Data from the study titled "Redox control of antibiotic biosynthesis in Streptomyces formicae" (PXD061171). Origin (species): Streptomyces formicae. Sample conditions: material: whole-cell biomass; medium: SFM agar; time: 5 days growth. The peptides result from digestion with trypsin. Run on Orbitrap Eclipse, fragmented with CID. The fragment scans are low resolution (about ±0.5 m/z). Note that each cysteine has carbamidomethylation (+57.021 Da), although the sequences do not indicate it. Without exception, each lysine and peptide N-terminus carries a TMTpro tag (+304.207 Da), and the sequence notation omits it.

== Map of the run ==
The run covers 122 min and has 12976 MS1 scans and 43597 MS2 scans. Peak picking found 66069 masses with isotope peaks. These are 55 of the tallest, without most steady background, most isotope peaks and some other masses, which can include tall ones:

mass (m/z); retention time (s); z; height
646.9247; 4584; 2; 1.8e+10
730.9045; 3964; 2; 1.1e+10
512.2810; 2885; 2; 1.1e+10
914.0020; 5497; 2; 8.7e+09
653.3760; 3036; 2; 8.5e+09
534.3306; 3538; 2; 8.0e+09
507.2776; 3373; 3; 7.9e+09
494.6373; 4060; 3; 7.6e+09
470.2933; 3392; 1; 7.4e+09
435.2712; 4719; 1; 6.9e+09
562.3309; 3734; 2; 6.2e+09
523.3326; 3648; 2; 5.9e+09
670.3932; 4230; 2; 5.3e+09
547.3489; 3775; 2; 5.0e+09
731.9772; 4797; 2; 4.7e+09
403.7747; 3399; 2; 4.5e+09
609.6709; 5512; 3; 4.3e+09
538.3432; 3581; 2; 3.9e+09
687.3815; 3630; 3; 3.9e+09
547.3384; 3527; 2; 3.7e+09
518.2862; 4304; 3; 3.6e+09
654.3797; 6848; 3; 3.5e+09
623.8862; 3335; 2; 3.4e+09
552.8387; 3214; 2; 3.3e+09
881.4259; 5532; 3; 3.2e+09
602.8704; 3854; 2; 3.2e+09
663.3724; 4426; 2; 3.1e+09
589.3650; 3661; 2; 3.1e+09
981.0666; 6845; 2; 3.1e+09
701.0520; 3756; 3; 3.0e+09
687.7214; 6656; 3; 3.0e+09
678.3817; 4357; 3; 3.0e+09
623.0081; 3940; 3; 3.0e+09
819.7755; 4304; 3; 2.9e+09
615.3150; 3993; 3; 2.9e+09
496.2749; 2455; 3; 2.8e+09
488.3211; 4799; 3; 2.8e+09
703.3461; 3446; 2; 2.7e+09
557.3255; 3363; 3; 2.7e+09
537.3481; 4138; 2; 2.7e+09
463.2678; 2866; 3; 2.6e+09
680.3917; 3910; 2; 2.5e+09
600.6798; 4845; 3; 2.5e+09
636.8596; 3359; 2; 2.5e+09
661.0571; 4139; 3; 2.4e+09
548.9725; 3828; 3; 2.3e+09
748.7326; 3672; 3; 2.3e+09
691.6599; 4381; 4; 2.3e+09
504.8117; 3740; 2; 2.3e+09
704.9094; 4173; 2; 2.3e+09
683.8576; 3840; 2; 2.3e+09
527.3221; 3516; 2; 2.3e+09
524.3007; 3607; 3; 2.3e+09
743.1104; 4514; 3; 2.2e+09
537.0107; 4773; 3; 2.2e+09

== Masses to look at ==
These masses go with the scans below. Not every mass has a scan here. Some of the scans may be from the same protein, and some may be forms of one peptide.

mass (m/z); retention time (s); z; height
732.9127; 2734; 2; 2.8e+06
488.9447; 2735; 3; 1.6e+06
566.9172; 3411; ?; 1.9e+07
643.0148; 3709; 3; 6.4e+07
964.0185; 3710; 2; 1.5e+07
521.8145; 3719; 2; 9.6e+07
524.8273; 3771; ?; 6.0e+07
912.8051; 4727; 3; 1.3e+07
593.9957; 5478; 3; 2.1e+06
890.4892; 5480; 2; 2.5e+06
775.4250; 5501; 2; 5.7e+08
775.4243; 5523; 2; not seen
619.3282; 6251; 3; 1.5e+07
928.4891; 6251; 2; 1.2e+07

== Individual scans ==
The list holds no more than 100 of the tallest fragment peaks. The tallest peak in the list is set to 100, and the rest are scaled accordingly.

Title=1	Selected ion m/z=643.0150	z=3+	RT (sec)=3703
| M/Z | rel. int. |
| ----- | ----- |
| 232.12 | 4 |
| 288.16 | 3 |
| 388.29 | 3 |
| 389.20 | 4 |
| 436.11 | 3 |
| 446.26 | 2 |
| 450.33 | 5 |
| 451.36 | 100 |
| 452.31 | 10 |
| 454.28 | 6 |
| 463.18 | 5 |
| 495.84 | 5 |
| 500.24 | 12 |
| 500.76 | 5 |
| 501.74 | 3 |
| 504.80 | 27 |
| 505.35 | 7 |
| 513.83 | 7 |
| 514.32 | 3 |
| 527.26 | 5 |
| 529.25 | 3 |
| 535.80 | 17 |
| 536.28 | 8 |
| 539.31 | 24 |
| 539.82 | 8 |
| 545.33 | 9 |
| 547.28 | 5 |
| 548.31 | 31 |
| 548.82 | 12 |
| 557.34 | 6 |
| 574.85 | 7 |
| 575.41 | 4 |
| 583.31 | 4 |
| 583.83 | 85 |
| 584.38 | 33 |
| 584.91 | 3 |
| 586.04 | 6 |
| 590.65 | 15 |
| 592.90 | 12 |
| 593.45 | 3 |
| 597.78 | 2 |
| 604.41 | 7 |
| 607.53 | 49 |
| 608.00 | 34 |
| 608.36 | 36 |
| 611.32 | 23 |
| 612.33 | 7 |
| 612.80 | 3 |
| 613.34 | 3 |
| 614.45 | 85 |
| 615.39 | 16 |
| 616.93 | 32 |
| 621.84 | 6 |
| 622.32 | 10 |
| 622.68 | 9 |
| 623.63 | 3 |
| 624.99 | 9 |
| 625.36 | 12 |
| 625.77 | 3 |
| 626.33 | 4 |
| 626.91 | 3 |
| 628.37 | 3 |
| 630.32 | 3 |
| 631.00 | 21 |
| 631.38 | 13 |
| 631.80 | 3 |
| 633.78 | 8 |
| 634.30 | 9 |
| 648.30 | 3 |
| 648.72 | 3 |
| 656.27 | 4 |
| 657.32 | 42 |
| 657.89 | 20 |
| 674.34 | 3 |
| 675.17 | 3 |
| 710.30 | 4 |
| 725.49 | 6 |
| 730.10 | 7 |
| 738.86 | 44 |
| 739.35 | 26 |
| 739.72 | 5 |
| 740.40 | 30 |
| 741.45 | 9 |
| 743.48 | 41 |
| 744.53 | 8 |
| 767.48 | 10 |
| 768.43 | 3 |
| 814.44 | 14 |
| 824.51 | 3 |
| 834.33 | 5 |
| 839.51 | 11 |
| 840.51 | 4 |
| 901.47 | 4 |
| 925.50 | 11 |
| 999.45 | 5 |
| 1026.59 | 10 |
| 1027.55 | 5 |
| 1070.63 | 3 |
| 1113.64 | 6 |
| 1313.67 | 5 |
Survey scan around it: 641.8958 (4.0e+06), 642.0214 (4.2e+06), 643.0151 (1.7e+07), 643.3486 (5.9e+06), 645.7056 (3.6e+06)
Annotation:
ion	m/z
y1	451.36
y2	614.45
y3	743.48
y4	814.44
y5	901.47
b3	604.41
b4	767.48
b5	824.51
b6	925.50
b7	1026.59
b7++	513.83
b8	1113.64
b8++	557.34
b9++	592.90
b10	1313.67
b10++	657.32
b11++	738.86
y3-H2O	725.49
b7-H2O++	504.80
b8-H2O++	548.31
b9-H2O++	583.83
y1 isotope	452.31
y2 isotope	615.39
y3 isotope	744.53
b4 isotope	768.43
b7 isotope	1027.55
Suggested sequence: GELYGTTSAEYK (99%)
Source protein: Neutral metalloproteinase (KY5_5586c, A0A291QGJ2)

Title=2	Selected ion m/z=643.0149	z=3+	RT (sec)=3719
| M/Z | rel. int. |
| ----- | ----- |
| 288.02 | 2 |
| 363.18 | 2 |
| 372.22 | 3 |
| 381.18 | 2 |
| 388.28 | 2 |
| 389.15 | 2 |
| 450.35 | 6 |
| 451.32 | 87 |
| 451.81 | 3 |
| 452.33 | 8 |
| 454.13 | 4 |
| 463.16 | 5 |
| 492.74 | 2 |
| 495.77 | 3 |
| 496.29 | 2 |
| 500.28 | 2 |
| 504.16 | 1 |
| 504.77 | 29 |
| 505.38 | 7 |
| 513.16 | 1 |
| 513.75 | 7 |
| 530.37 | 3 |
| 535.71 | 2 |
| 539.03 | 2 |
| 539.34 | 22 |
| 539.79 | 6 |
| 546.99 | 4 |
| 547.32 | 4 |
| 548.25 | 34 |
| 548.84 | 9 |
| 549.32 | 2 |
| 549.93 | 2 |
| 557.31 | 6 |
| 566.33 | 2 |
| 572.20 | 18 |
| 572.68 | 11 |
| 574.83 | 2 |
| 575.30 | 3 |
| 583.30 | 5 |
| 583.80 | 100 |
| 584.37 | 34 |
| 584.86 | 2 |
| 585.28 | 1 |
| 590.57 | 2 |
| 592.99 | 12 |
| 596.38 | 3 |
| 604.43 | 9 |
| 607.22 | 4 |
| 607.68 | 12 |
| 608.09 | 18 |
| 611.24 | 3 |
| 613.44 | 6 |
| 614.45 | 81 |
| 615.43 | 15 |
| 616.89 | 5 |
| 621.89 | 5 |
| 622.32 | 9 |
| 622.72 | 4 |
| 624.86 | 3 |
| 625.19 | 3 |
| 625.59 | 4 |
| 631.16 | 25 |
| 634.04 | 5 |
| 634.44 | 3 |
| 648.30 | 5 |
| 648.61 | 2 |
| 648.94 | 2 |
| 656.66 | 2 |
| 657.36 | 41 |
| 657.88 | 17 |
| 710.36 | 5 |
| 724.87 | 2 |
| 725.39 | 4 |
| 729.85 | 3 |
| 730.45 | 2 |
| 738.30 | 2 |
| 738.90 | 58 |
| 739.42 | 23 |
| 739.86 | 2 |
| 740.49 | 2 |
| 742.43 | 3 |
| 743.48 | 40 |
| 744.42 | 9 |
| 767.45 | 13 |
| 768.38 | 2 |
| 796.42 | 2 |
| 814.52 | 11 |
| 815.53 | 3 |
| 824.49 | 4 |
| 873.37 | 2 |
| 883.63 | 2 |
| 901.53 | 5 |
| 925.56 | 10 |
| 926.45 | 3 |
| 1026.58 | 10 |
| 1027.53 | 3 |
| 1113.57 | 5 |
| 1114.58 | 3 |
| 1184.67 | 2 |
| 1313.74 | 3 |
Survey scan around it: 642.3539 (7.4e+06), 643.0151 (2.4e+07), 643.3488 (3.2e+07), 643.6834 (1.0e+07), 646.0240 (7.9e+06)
The same precursor as scan 1 and at about the same time. Shared peaks include that scan's b10, b10++, b11++, y1, y2, y3, y4 and y5.
Annotation:
ion	m/z
y1	451.32
y2	614.45
y3	743.48
y3++	372.22
y4	814.52
y5	901.53
b3	604.43
b4	767.45
b5	824.49
b6	925.56
b7	1026.58
b8	1113.57
b8++	557.31
b9	1184.67
b9++	592.99
b10	1313.74
b10++	657.36
b11++	738.90
y2-H2O	596.38
y5-H2O	883.63
b7-H2O++	504.77
b8-H2O++	548.25
b9-H2O++	583.80
y2 isotope	615.43
y3 isotope	744.42
b4 isotope	768.38
y4 isotope	815.53
b6 isotope	926.45
b7 isotope	1027.53
b8 isotope	1114.58
Suggested sequence: GELYGTTSAEYK (99%)
Source protein: Neutral metalloproteinase (KY5_5586c, A0A291QGJ2)

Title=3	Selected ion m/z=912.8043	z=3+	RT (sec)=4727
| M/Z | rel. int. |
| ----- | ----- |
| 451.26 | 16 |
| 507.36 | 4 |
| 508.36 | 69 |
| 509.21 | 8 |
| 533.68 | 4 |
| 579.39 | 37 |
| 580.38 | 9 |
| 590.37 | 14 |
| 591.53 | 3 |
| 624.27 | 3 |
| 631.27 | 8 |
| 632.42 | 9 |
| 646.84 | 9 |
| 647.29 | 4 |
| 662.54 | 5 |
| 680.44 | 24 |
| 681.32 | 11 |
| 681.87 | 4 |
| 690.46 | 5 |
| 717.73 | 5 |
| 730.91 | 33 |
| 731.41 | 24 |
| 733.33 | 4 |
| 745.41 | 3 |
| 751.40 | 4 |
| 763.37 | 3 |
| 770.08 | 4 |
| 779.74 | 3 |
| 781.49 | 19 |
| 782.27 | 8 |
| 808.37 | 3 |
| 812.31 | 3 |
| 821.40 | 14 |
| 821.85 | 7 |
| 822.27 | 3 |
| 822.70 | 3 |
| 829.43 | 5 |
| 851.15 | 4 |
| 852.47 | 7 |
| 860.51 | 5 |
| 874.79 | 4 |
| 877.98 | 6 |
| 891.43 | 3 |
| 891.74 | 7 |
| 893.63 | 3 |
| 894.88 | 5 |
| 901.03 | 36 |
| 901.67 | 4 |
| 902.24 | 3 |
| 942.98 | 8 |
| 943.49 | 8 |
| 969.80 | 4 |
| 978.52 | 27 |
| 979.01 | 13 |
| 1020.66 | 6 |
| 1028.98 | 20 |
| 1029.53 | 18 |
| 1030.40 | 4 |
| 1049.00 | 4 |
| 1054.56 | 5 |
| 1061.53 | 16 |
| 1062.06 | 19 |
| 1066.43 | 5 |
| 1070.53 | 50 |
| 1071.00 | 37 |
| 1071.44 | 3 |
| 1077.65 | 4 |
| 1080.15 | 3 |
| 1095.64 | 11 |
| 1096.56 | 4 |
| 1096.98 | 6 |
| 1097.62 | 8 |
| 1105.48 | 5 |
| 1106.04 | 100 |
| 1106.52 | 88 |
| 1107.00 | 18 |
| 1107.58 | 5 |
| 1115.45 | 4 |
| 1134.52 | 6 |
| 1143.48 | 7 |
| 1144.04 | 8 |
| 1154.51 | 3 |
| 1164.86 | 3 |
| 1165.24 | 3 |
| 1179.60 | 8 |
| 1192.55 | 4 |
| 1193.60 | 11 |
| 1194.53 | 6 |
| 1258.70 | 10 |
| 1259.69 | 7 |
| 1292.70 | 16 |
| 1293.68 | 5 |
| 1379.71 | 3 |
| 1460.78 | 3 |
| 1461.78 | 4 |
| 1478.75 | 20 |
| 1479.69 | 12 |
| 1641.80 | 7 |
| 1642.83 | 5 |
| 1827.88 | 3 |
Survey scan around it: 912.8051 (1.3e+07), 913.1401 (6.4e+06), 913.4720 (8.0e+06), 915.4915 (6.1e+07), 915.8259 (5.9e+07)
Annotation:
ion	m/z
y1	451.26
y2	508.36
y3	579.39
y4	680.44
y5	781.49
y6	852.47
y9	1095.64
y10	1258.70
b4	751.40
b7	1066.43
b8	1179.60
b8++	590.37
b9	1292.70
b9++	646.84
b10	1379.71
b10++	690.46
b11	1478.75
b12	1641.80
b12++	821.40
b14	1827.88
b15++	942.98
b16++	978.52
b17++	1028.98
b20++	1144.04
y9-H2O	1077.65
b4-H2O	733.33
b11-H2O	1460.78
b11-NH3	1461.78
b11-H2O++	730.91
b18-H2O++	1070.53
b19-H2O++	1106.04
y2 isotope	509.21
y3 isotope	580.38
y4 isotope	681.32
y9 isotope	1096.56
y10 isotope	1259.69
b9 isotope	1293.68
b11 isotope	1479.69
b12 isotope	1642.83
Suggested sequence: NTACADEILSVYGEGATTAGK (99%)
Source protein: phosphoserine phosphatase (KY5_1405c, A0A291Q4J3)

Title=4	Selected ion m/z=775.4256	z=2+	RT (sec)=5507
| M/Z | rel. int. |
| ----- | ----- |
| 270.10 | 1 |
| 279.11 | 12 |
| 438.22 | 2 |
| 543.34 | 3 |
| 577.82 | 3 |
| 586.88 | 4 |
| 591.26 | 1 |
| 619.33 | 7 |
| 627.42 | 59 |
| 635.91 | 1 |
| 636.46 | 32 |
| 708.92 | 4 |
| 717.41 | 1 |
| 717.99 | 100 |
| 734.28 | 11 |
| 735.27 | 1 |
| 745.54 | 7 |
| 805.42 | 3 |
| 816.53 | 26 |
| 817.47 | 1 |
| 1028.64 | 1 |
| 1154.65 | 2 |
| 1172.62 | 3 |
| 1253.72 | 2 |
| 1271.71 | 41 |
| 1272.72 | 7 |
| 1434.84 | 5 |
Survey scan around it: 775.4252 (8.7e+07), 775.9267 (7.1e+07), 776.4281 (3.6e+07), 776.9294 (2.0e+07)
Annotation:
ion	m/z
y2	279.11
y7	734.28
y8	805.42
b4	745.54
b5	816.53
b7	1028.64
b9	1172.62
b10	1271.71
b11	1434.84
y6-H2O	619.33
b9-H2O	1154.65
b10-H2O	1253.72
y7 isotope	735.27
b5 isotope	817.47
b10 isotope	1272.72
Suggested sequence: VDLLAPDGSVYP (99%)
Source protein: Neutral metalloproteinase (KY5_5586c, A0A291QGJ2)

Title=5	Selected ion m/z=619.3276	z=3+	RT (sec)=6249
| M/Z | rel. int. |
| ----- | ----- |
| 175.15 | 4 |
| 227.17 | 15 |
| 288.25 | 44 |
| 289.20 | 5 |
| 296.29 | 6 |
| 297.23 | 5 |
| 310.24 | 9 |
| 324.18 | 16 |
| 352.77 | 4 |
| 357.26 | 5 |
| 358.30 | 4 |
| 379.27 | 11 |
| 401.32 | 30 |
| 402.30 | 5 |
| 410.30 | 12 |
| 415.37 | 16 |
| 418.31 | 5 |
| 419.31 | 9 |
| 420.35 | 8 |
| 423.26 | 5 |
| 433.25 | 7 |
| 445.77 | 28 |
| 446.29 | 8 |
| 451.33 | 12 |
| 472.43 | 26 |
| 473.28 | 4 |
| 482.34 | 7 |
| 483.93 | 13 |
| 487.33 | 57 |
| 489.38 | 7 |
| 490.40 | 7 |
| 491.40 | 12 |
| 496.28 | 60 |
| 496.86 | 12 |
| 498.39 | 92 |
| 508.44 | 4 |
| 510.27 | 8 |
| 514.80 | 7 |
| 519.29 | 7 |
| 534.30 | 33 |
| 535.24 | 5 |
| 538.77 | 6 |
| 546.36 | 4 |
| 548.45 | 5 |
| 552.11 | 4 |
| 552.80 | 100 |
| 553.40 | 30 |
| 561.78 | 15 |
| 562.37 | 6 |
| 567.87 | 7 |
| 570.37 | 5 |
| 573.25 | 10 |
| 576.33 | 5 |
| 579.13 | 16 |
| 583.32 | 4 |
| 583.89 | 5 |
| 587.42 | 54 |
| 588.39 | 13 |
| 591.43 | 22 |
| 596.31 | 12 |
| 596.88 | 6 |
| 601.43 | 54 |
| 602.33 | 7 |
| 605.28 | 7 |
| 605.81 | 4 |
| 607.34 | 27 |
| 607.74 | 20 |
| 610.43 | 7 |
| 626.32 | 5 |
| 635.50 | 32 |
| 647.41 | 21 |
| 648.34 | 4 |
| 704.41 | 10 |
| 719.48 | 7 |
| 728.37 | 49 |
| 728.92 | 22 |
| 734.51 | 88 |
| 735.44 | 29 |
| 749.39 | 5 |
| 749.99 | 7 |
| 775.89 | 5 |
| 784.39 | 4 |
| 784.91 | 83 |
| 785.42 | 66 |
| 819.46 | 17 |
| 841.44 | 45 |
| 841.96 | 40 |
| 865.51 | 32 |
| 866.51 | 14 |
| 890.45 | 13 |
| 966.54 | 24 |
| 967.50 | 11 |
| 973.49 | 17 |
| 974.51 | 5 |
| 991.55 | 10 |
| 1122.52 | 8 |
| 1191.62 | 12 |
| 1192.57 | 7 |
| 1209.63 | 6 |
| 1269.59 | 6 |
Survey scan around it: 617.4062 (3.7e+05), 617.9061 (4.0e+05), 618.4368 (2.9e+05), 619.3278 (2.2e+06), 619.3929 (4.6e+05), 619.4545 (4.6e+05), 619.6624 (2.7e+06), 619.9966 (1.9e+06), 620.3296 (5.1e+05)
Annotation:
ion	m/z
y1	175.15
y2	288.25
y3	401.32
y4	587.42
y5	734.51
y6	865.51
y6++	433.25
y7	966.54
y7++	483.93
y8++	519.29
y10	1209.63
y10++	605.28
b1	419.31
b2	534.30
b3	647.41
b3++	324.18
b4	704.41
b5	819.46
b5++	410.30
b6	890.45
b6++	445.77
b7	991.55
b7++	496.28
b8	1122.52
b8++	561.78
b9	1269.59
b9++	635.50
b10++	728.37
b11++	784.91
b12++	841.44
y4-NH3	570.37
y9-H2O++	567.87
y10-H2O	1191.62
y10-H2O++	596.31
b7-H2O	973.49
b7-H2O++	487.33
b8-H2O++	552.80
b9-H2O++	626.32
b11-H2O++	775.89
y3 isotope	402.30
b2 isotope	535.24
y4 isotope	588.39
b3 isotope	648.34
y5 isotope	735.44
y6 isotope	866.51
y7 isotope	967.50
Suggested sequence: NDIGDATMFWLLR (99%)
Source protein: phosphoserine phosphatase (KY5_1405c, A0A291Q4J3)

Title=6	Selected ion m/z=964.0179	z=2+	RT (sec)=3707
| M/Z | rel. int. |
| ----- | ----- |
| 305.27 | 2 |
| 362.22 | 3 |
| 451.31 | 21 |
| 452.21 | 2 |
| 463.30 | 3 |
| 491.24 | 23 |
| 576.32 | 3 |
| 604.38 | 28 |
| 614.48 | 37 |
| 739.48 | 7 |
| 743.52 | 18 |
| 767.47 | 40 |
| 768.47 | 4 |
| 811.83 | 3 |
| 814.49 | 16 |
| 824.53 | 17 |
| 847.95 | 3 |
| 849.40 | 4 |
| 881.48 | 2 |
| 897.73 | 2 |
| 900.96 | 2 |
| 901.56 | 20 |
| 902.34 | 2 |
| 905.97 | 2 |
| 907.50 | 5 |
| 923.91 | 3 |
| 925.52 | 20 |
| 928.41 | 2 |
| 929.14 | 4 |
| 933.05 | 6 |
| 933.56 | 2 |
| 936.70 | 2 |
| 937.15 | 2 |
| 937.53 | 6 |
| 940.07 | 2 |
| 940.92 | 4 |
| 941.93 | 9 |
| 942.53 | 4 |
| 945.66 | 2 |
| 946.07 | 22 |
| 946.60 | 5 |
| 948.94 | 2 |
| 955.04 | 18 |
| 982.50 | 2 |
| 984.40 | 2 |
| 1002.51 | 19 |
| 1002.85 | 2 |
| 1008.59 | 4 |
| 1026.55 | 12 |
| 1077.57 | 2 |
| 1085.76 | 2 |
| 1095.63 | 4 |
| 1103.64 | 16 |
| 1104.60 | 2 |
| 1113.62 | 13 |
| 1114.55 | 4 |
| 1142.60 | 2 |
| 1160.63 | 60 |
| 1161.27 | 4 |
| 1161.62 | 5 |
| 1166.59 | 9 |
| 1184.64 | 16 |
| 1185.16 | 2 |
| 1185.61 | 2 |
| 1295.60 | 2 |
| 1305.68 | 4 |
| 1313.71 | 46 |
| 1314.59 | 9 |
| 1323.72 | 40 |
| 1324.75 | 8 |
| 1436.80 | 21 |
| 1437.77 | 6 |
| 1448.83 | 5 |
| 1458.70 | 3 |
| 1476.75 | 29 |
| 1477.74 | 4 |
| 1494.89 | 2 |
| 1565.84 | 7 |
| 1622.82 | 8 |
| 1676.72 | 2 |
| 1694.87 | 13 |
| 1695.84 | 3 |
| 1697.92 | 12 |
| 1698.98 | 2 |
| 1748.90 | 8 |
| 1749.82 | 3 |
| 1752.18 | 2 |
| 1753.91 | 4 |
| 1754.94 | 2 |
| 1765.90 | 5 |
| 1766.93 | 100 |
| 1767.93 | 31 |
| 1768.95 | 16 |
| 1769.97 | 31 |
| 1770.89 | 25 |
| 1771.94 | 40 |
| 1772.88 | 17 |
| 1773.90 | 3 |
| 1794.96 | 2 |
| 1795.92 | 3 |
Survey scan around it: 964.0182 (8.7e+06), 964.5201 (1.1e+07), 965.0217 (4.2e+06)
The same neutral mass as scan 2, in a different charge state and at about the same time. Shared peaks include that scan's b8, b9, b10, y1, y2, y3, y4 and y5.
Annotation:
ion	m/z
y1	451.31
y2	614.48
y3	743.52
y4	814.49
y5	901.56
y6	1002.51
y7	1103.64
y8	1160.63
y9	1323.72
y10	1436.80
y11	1565.84
b1	362.22
b2	491.24
b3	604.38
b4	767.47
b5	824.53
b6	925.52
b7	1026.55
b8	1113.62
b9	1184.64
b10	1313.71
b11	1476.75
y8-H2O	1142.60
y9-H2O	1305.68
b6-H2O	907.50
b7-H2O	1008.59
b8-H2O	1095.63
b9-H2O	1166.59
b10-H2O	1295.60
b11-H2O	1458.70
a2	463.30
a3	576.32
a4	739.48
a11	1448.83
precursor-H2O++	955.04
y1 isotope	452.21
b4 isotope	768.47
y7 isotope	1104.60
b8 isotope	1114.55
b10 isotope	1314.59
y9 isotope	1324.75
y10 isotope	1437.77
b11 isotope	1477.74
Suggested sequence: GELYGTTSAEYK (99%)
Source protein: Neutral metalloproteinase (KY5_5586c, A0A291QGJ2)

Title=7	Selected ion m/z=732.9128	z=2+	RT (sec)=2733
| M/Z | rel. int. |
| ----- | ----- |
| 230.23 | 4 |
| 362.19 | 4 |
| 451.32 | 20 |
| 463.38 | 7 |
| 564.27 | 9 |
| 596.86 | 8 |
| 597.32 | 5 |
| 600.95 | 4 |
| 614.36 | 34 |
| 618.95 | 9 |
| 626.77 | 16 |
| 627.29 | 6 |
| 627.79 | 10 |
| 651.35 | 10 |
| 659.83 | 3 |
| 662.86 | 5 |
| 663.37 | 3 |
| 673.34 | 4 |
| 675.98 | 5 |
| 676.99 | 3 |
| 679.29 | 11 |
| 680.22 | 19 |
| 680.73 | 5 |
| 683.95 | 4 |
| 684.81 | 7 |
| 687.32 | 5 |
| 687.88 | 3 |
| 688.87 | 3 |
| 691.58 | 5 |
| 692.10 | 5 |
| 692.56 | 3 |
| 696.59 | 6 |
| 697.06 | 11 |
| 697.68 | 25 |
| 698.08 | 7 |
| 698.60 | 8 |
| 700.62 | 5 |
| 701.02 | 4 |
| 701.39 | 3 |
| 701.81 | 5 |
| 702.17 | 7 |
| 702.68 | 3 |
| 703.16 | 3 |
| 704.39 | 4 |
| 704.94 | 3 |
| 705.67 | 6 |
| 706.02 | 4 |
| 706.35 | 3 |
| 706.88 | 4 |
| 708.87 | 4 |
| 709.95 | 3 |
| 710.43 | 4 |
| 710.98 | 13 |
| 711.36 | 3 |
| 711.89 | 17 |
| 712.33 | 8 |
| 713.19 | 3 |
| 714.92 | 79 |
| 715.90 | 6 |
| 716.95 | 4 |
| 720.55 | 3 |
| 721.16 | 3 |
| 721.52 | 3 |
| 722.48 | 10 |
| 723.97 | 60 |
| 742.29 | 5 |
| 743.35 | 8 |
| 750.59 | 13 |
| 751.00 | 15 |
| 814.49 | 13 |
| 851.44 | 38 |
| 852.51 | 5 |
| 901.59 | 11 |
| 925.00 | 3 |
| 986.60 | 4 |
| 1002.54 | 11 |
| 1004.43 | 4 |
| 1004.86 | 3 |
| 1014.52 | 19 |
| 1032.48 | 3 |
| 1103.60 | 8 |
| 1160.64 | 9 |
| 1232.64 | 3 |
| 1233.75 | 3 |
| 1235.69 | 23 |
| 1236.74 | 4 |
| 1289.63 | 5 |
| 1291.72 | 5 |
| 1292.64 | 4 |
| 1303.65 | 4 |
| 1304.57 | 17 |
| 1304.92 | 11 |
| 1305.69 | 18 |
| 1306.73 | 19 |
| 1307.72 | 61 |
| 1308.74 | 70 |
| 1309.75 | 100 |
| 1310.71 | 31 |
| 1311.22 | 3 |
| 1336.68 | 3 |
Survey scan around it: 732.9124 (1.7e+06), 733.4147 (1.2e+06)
Against scan 6, this peptide measures about 462.21 Da lighter. Recurring here: that scan's b1, y1, y2, y3, y4, y5, y6 and y7. Shifted by that mass: scan 6's b6 to 463.38 (b2 here), b7 to 564.27 (b3 here), b8 to 651.35 (b4 here), b9 to 722.48 (b5 here), b10 to 851.44 (b6 here).
Annotation:
ion	m/z
y1	451.32
y2	614.36
y3	743.35
y4	814.49
y5	901.59
y6	1002.54
y7	1103.60
b1	362.19
b2	463.38
b3	564.27
b4	651.35
b5	722.48
b6	851.44
b7	1014.52
y2-NH3	597.32
b5-H2O	704.39
precursor-H2O++	723.97
b6 isotope	852.51
Suggested sequence: GTTSAEYK (99%)
Source protein: Neutral metalloproteinase (KY5_5586c, A0A291QGJ2)

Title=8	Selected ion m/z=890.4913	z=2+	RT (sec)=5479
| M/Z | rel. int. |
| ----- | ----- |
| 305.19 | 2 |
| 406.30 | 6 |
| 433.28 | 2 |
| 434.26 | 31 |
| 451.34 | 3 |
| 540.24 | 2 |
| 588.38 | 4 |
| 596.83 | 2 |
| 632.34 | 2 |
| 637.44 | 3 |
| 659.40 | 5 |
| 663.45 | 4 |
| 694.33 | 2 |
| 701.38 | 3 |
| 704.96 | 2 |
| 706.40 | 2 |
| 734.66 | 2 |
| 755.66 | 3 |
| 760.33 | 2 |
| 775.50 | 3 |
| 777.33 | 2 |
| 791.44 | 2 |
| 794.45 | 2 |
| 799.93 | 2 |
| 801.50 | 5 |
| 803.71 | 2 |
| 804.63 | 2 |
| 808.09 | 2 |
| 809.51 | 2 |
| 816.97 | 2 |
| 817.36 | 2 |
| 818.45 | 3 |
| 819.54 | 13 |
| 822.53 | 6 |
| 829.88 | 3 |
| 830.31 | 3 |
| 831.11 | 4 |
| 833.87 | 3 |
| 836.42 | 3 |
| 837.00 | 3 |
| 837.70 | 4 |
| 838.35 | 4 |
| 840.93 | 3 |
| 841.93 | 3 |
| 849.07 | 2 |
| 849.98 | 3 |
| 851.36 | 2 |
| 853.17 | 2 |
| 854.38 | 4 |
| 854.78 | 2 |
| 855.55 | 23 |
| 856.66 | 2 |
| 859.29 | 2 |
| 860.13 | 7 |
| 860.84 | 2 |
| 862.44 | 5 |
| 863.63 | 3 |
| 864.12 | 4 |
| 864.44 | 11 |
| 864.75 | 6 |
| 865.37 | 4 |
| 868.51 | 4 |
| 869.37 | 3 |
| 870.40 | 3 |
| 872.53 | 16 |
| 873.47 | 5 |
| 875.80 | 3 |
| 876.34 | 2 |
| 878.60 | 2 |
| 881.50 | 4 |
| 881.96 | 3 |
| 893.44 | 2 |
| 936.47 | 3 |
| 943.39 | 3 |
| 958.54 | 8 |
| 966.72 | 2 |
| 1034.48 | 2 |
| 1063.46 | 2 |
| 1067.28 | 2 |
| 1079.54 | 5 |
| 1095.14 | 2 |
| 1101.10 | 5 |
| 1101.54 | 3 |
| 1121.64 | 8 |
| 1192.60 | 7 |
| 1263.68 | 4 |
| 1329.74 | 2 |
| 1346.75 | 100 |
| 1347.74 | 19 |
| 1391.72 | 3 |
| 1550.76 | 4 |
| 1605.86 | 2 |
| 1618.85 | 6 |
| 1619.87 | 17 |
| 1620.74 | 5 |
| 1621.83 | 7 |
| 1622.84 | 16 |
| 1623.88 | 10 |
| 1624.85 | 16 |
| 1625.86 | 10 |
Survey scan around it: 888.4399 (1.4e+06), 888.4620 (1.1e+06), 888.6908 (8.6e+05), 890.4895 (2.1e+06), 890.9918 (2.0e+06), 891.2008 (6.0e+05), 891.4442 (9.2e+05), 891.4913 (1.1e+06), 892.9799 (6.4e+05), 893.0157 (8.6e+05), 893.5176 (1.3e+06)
Annotation:
ion	m/z
y5	588.38
y6	701.38
y8	958.54
y9	1121.64
y11	1346.75
b1	434.26
b3	659.40
b4	822.53
b5	893.44
b6	1079.54
b7	1192.60
b8	1263.68
b9	1391.72
b11	1605.86
y11-NH3	1329.74
a1	406.30
a4	794.45
precursor-H2O++	881.50
y11 isotope	1347.74
Suggested sequence: EPQYAWLAQLTR (99%)
Source protein: phosphoserine phosphatase (KY5_1405c, A0A291Q4J3)

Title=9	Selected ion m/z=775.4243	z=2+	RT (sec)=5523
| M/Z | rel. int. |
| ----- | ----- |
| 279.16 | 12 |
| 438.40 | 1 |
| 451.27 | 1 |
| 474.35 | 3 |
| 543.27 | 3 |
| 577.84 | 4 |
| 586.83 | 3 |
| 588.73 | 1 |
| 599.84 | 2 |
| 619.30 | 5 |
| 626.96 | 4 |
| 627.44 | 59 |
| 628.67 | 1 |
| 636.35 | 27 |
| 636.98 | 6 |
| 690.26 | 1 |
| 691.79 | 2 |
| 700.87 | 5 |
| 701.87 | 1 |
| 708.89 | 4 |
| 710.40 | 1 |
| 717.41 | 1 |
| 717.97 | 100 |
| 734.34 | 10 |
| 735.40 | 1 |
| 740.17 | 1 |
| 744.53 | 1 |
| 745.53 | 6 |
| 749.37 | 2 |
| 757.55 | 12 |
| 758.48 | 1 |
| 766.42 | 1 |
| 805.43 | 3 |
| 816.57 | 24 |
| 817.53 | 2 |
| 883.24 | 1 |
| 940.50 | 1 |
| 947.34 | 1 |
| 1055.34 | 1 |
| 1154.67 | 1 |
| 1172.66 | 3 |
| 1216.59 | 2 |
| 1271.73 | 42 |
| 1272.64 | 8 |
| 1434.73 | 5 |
Same precursor as scan 4 and at about the same time. Shared peaks include scan 4's b4, b5, b9, b10, b11, y2, y7 and y8.
Annotation:
ion	m/z
y2	279.16
y7	734.34
y8	805.43
b4	745.53
b5	816.57
b9	1172.66
b10	1271.73
b11	1434.73
y6-H2O	619.30
b9-H2O	1154.67
y7 isotope	735.40
b5 isotope	817.53
b10 isotope	1272.64
Suggested sequence: VDLLAPDGSVYP (99%)
Source protein: Neutral metalloproteinase (KY5_5586c, A0A291QGJ2)

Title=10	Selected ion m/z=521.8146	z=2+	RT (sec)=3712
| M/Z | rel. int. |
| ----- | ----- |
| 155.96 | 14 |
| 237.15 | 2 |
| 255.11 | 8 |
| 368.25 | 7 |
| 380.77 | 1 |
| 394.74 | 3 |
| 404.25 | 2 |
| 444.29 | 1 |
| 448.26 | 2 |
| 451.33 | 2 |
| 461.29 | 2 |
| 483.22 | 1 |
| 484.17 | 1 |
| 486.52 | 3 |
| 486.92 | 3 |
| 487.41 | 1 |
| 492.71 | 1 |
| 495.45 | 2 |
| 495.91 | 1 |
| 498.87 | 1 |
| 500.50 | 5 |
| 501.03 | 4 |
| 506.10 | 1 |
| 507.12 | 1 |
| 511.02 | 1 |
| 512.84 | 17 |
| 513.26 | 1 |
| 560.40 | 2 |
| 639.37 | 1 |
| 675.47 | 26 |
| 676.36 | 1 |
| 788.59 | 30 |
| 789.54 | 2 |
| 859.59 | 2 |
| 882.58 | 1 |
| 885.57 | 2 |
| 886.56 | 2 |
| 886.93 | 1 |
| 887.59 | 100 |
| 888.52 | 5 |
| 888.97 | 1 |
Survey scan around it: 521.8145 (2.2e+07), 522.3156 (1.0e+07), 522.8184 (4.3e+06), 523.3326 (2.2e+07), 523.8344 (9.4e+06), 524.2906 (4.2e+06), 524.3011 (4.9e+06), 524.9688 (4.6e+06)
Annotation:
ion	m/z
y1	155.96
y2	255.11
y3	368.25
b3	560.40
b4	675.47
b5	788.59
b6	887.59
y2-H2O	237.15
precursor-H2O++	512.84
b4 isotope	676.36
b5 isotope	789.54
b6 isotope	888.52
Suggested sequence: VGVDIVH (99%)
Source protein: Neutral metalloproteinase (KY5_5586c, A0A291QGJ2)

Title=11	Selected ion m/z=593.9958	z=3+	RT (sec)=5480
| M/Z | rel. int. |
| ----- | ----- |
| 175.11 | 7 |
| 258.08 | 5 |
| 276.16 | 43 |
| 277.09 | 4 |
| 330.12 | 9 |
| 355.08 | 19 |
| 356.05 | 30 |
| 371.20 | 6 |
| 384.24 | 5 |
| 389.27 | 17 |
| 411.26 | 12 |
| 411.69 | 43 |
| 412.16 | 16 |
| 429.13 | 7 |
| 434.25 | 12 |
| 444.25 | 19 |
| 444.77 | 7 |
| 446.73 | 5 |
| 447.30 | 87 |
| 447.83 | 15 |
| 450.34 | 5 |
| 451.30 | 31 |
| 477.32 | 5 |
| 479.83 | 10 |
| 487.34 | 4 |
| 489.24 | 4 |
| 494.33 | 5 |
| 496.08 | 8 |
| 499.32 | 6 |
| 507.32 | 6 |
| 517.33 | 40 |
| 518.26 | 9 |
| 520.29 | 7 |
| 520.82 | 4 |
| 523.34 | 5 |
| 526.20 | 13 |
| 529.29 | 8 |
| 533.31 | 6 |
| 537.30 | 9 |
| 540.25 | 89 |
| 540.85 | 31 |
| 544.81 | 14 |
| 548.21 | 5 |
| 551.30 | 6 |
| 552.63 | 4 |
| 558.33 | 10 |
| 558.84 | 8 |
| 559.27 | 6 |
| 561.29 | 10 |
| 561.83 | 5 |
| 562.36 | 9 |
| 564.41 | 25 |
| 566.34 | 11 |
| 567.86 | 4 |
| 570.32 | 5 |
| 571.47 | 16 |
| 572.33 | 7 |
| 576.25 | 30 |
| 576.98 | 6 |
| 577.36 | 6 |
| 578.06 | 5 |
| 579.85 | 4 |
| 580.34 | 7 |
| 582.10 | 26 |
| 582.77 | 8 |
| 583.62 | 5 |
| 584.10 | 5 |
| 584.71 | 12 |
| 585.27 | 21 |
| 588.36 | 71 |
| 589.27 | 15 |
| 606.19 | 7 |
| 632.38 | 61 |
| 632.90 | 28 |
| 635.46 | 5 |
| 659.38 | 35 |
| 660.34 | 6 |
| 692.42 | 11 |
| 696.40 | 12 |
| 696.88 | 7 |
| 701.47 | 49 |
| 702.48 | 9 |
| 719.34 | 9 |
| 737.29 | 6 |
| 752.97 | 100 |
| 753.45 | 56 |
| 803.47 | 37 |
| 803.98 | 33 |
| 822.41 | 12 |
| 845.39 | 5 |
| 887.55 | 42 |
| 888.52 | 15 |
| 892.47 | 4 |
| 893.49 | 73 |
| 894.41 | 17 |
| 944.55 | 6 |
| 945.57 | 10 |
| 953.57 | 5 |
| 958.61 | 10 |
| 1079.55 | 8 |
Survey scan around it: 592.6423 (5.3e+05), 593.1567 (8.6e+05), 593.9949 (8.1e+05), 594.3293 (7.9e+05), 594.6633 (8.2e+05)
Same neutral mass as scan 8, at another charge and at about the same time. Recurring here: scan 8's b1, b3, b4, b5, b6, y5, y6 and y8.
Annotation:
ion	m/z
y1	175.11
y2	276.16
y3	389.27
y4	517.33
y5	588.36
y6	701.47
y7	887.55
y7++	444.25
y8	958.61
y8++	479.83
y9++	561.29
b1	434.25
b3	659.38
b4	822.41
b5	893.49
b6	1079.55
b6++	540.25
b8++	632.38
b9++	696.40
b10++	752.97
b11++	803.47
y4-H2O	499.32
y5-H2O	570.32
y4 isotope	518.26
y5 isotope	589.27
b3 isotope	660.34
y6 isotope	702.48
y7 isotope	888.52
b5 isotope	894.41
Suggested sequence: EPQYAWLAQLTR (99%)
Source protein: phosphoserine phosphatase (KY5_1405c, A0A291Q4J3)

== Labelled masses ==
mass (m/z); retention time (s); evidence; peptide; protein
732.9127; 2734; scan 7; GTTSAEYK; Neutral metalloproteinase (A0A291QGJ2)
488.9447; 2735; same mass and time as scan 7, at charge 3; GTTSAEYK; Neutral metalloproteinase (A0A291QGJ2)
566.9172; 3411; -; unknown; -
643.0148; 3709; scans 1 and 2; GELYGTTSAEYK; Neutral metalloproteinase (A0A291QGJ2)
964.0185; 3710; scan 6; GELYGTTSAEYK; Neutral metalloproteinase (A0A291QGJ2)
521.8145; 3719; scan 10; VGVDIVH; Neutral metalloproteinase (A0A291QGJ2)
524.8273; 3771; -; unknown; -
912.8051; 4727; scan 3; NTACADEILSVYGEGATTAGK; phosphoserine phosphatase (A0A291Q4J3)
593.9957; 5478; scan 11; EPQYAWLAQLTR; phosphoserine phosphatase (A0A291Q4J3)
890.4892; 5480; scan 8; EPQYAWLAQLTR; phosphoserine phosphatase (A0A291Q4J3)
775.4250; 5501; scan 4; VDLLAPDGSVYP; Neutral metalloproteinase (A0A291QGJ2)
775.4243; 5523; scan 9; VDLLAPDGSVYP; Neutral metalloproteinase (A0A291QGJ2)
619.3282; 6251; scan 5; NDIGDATMFWLLR; phosphoserine phosphatase (A0A291Q4J3)
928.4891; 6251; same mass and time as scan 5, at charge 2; NDIGDATMFWLLR; phosphoserine phosphatase (A0A291Q4J3)

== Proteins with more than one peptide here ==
- Scans 1, 2, 4, 6, 7, 9 and 10: 4 peptides of Neutral metalloproteinase (KY5_5586c, A0A291QGJ2). These scans cover residues 530-541, 599-605 and 613-624 of its 677 residues.
- Scans 3, 5, 8 and 11: 3 peptides of phosphoserine phosphatase (KY5_1405c, A0A291Q4J3). These scans cover residues 89-101, 144-164 and 176-187 of its 434 residues.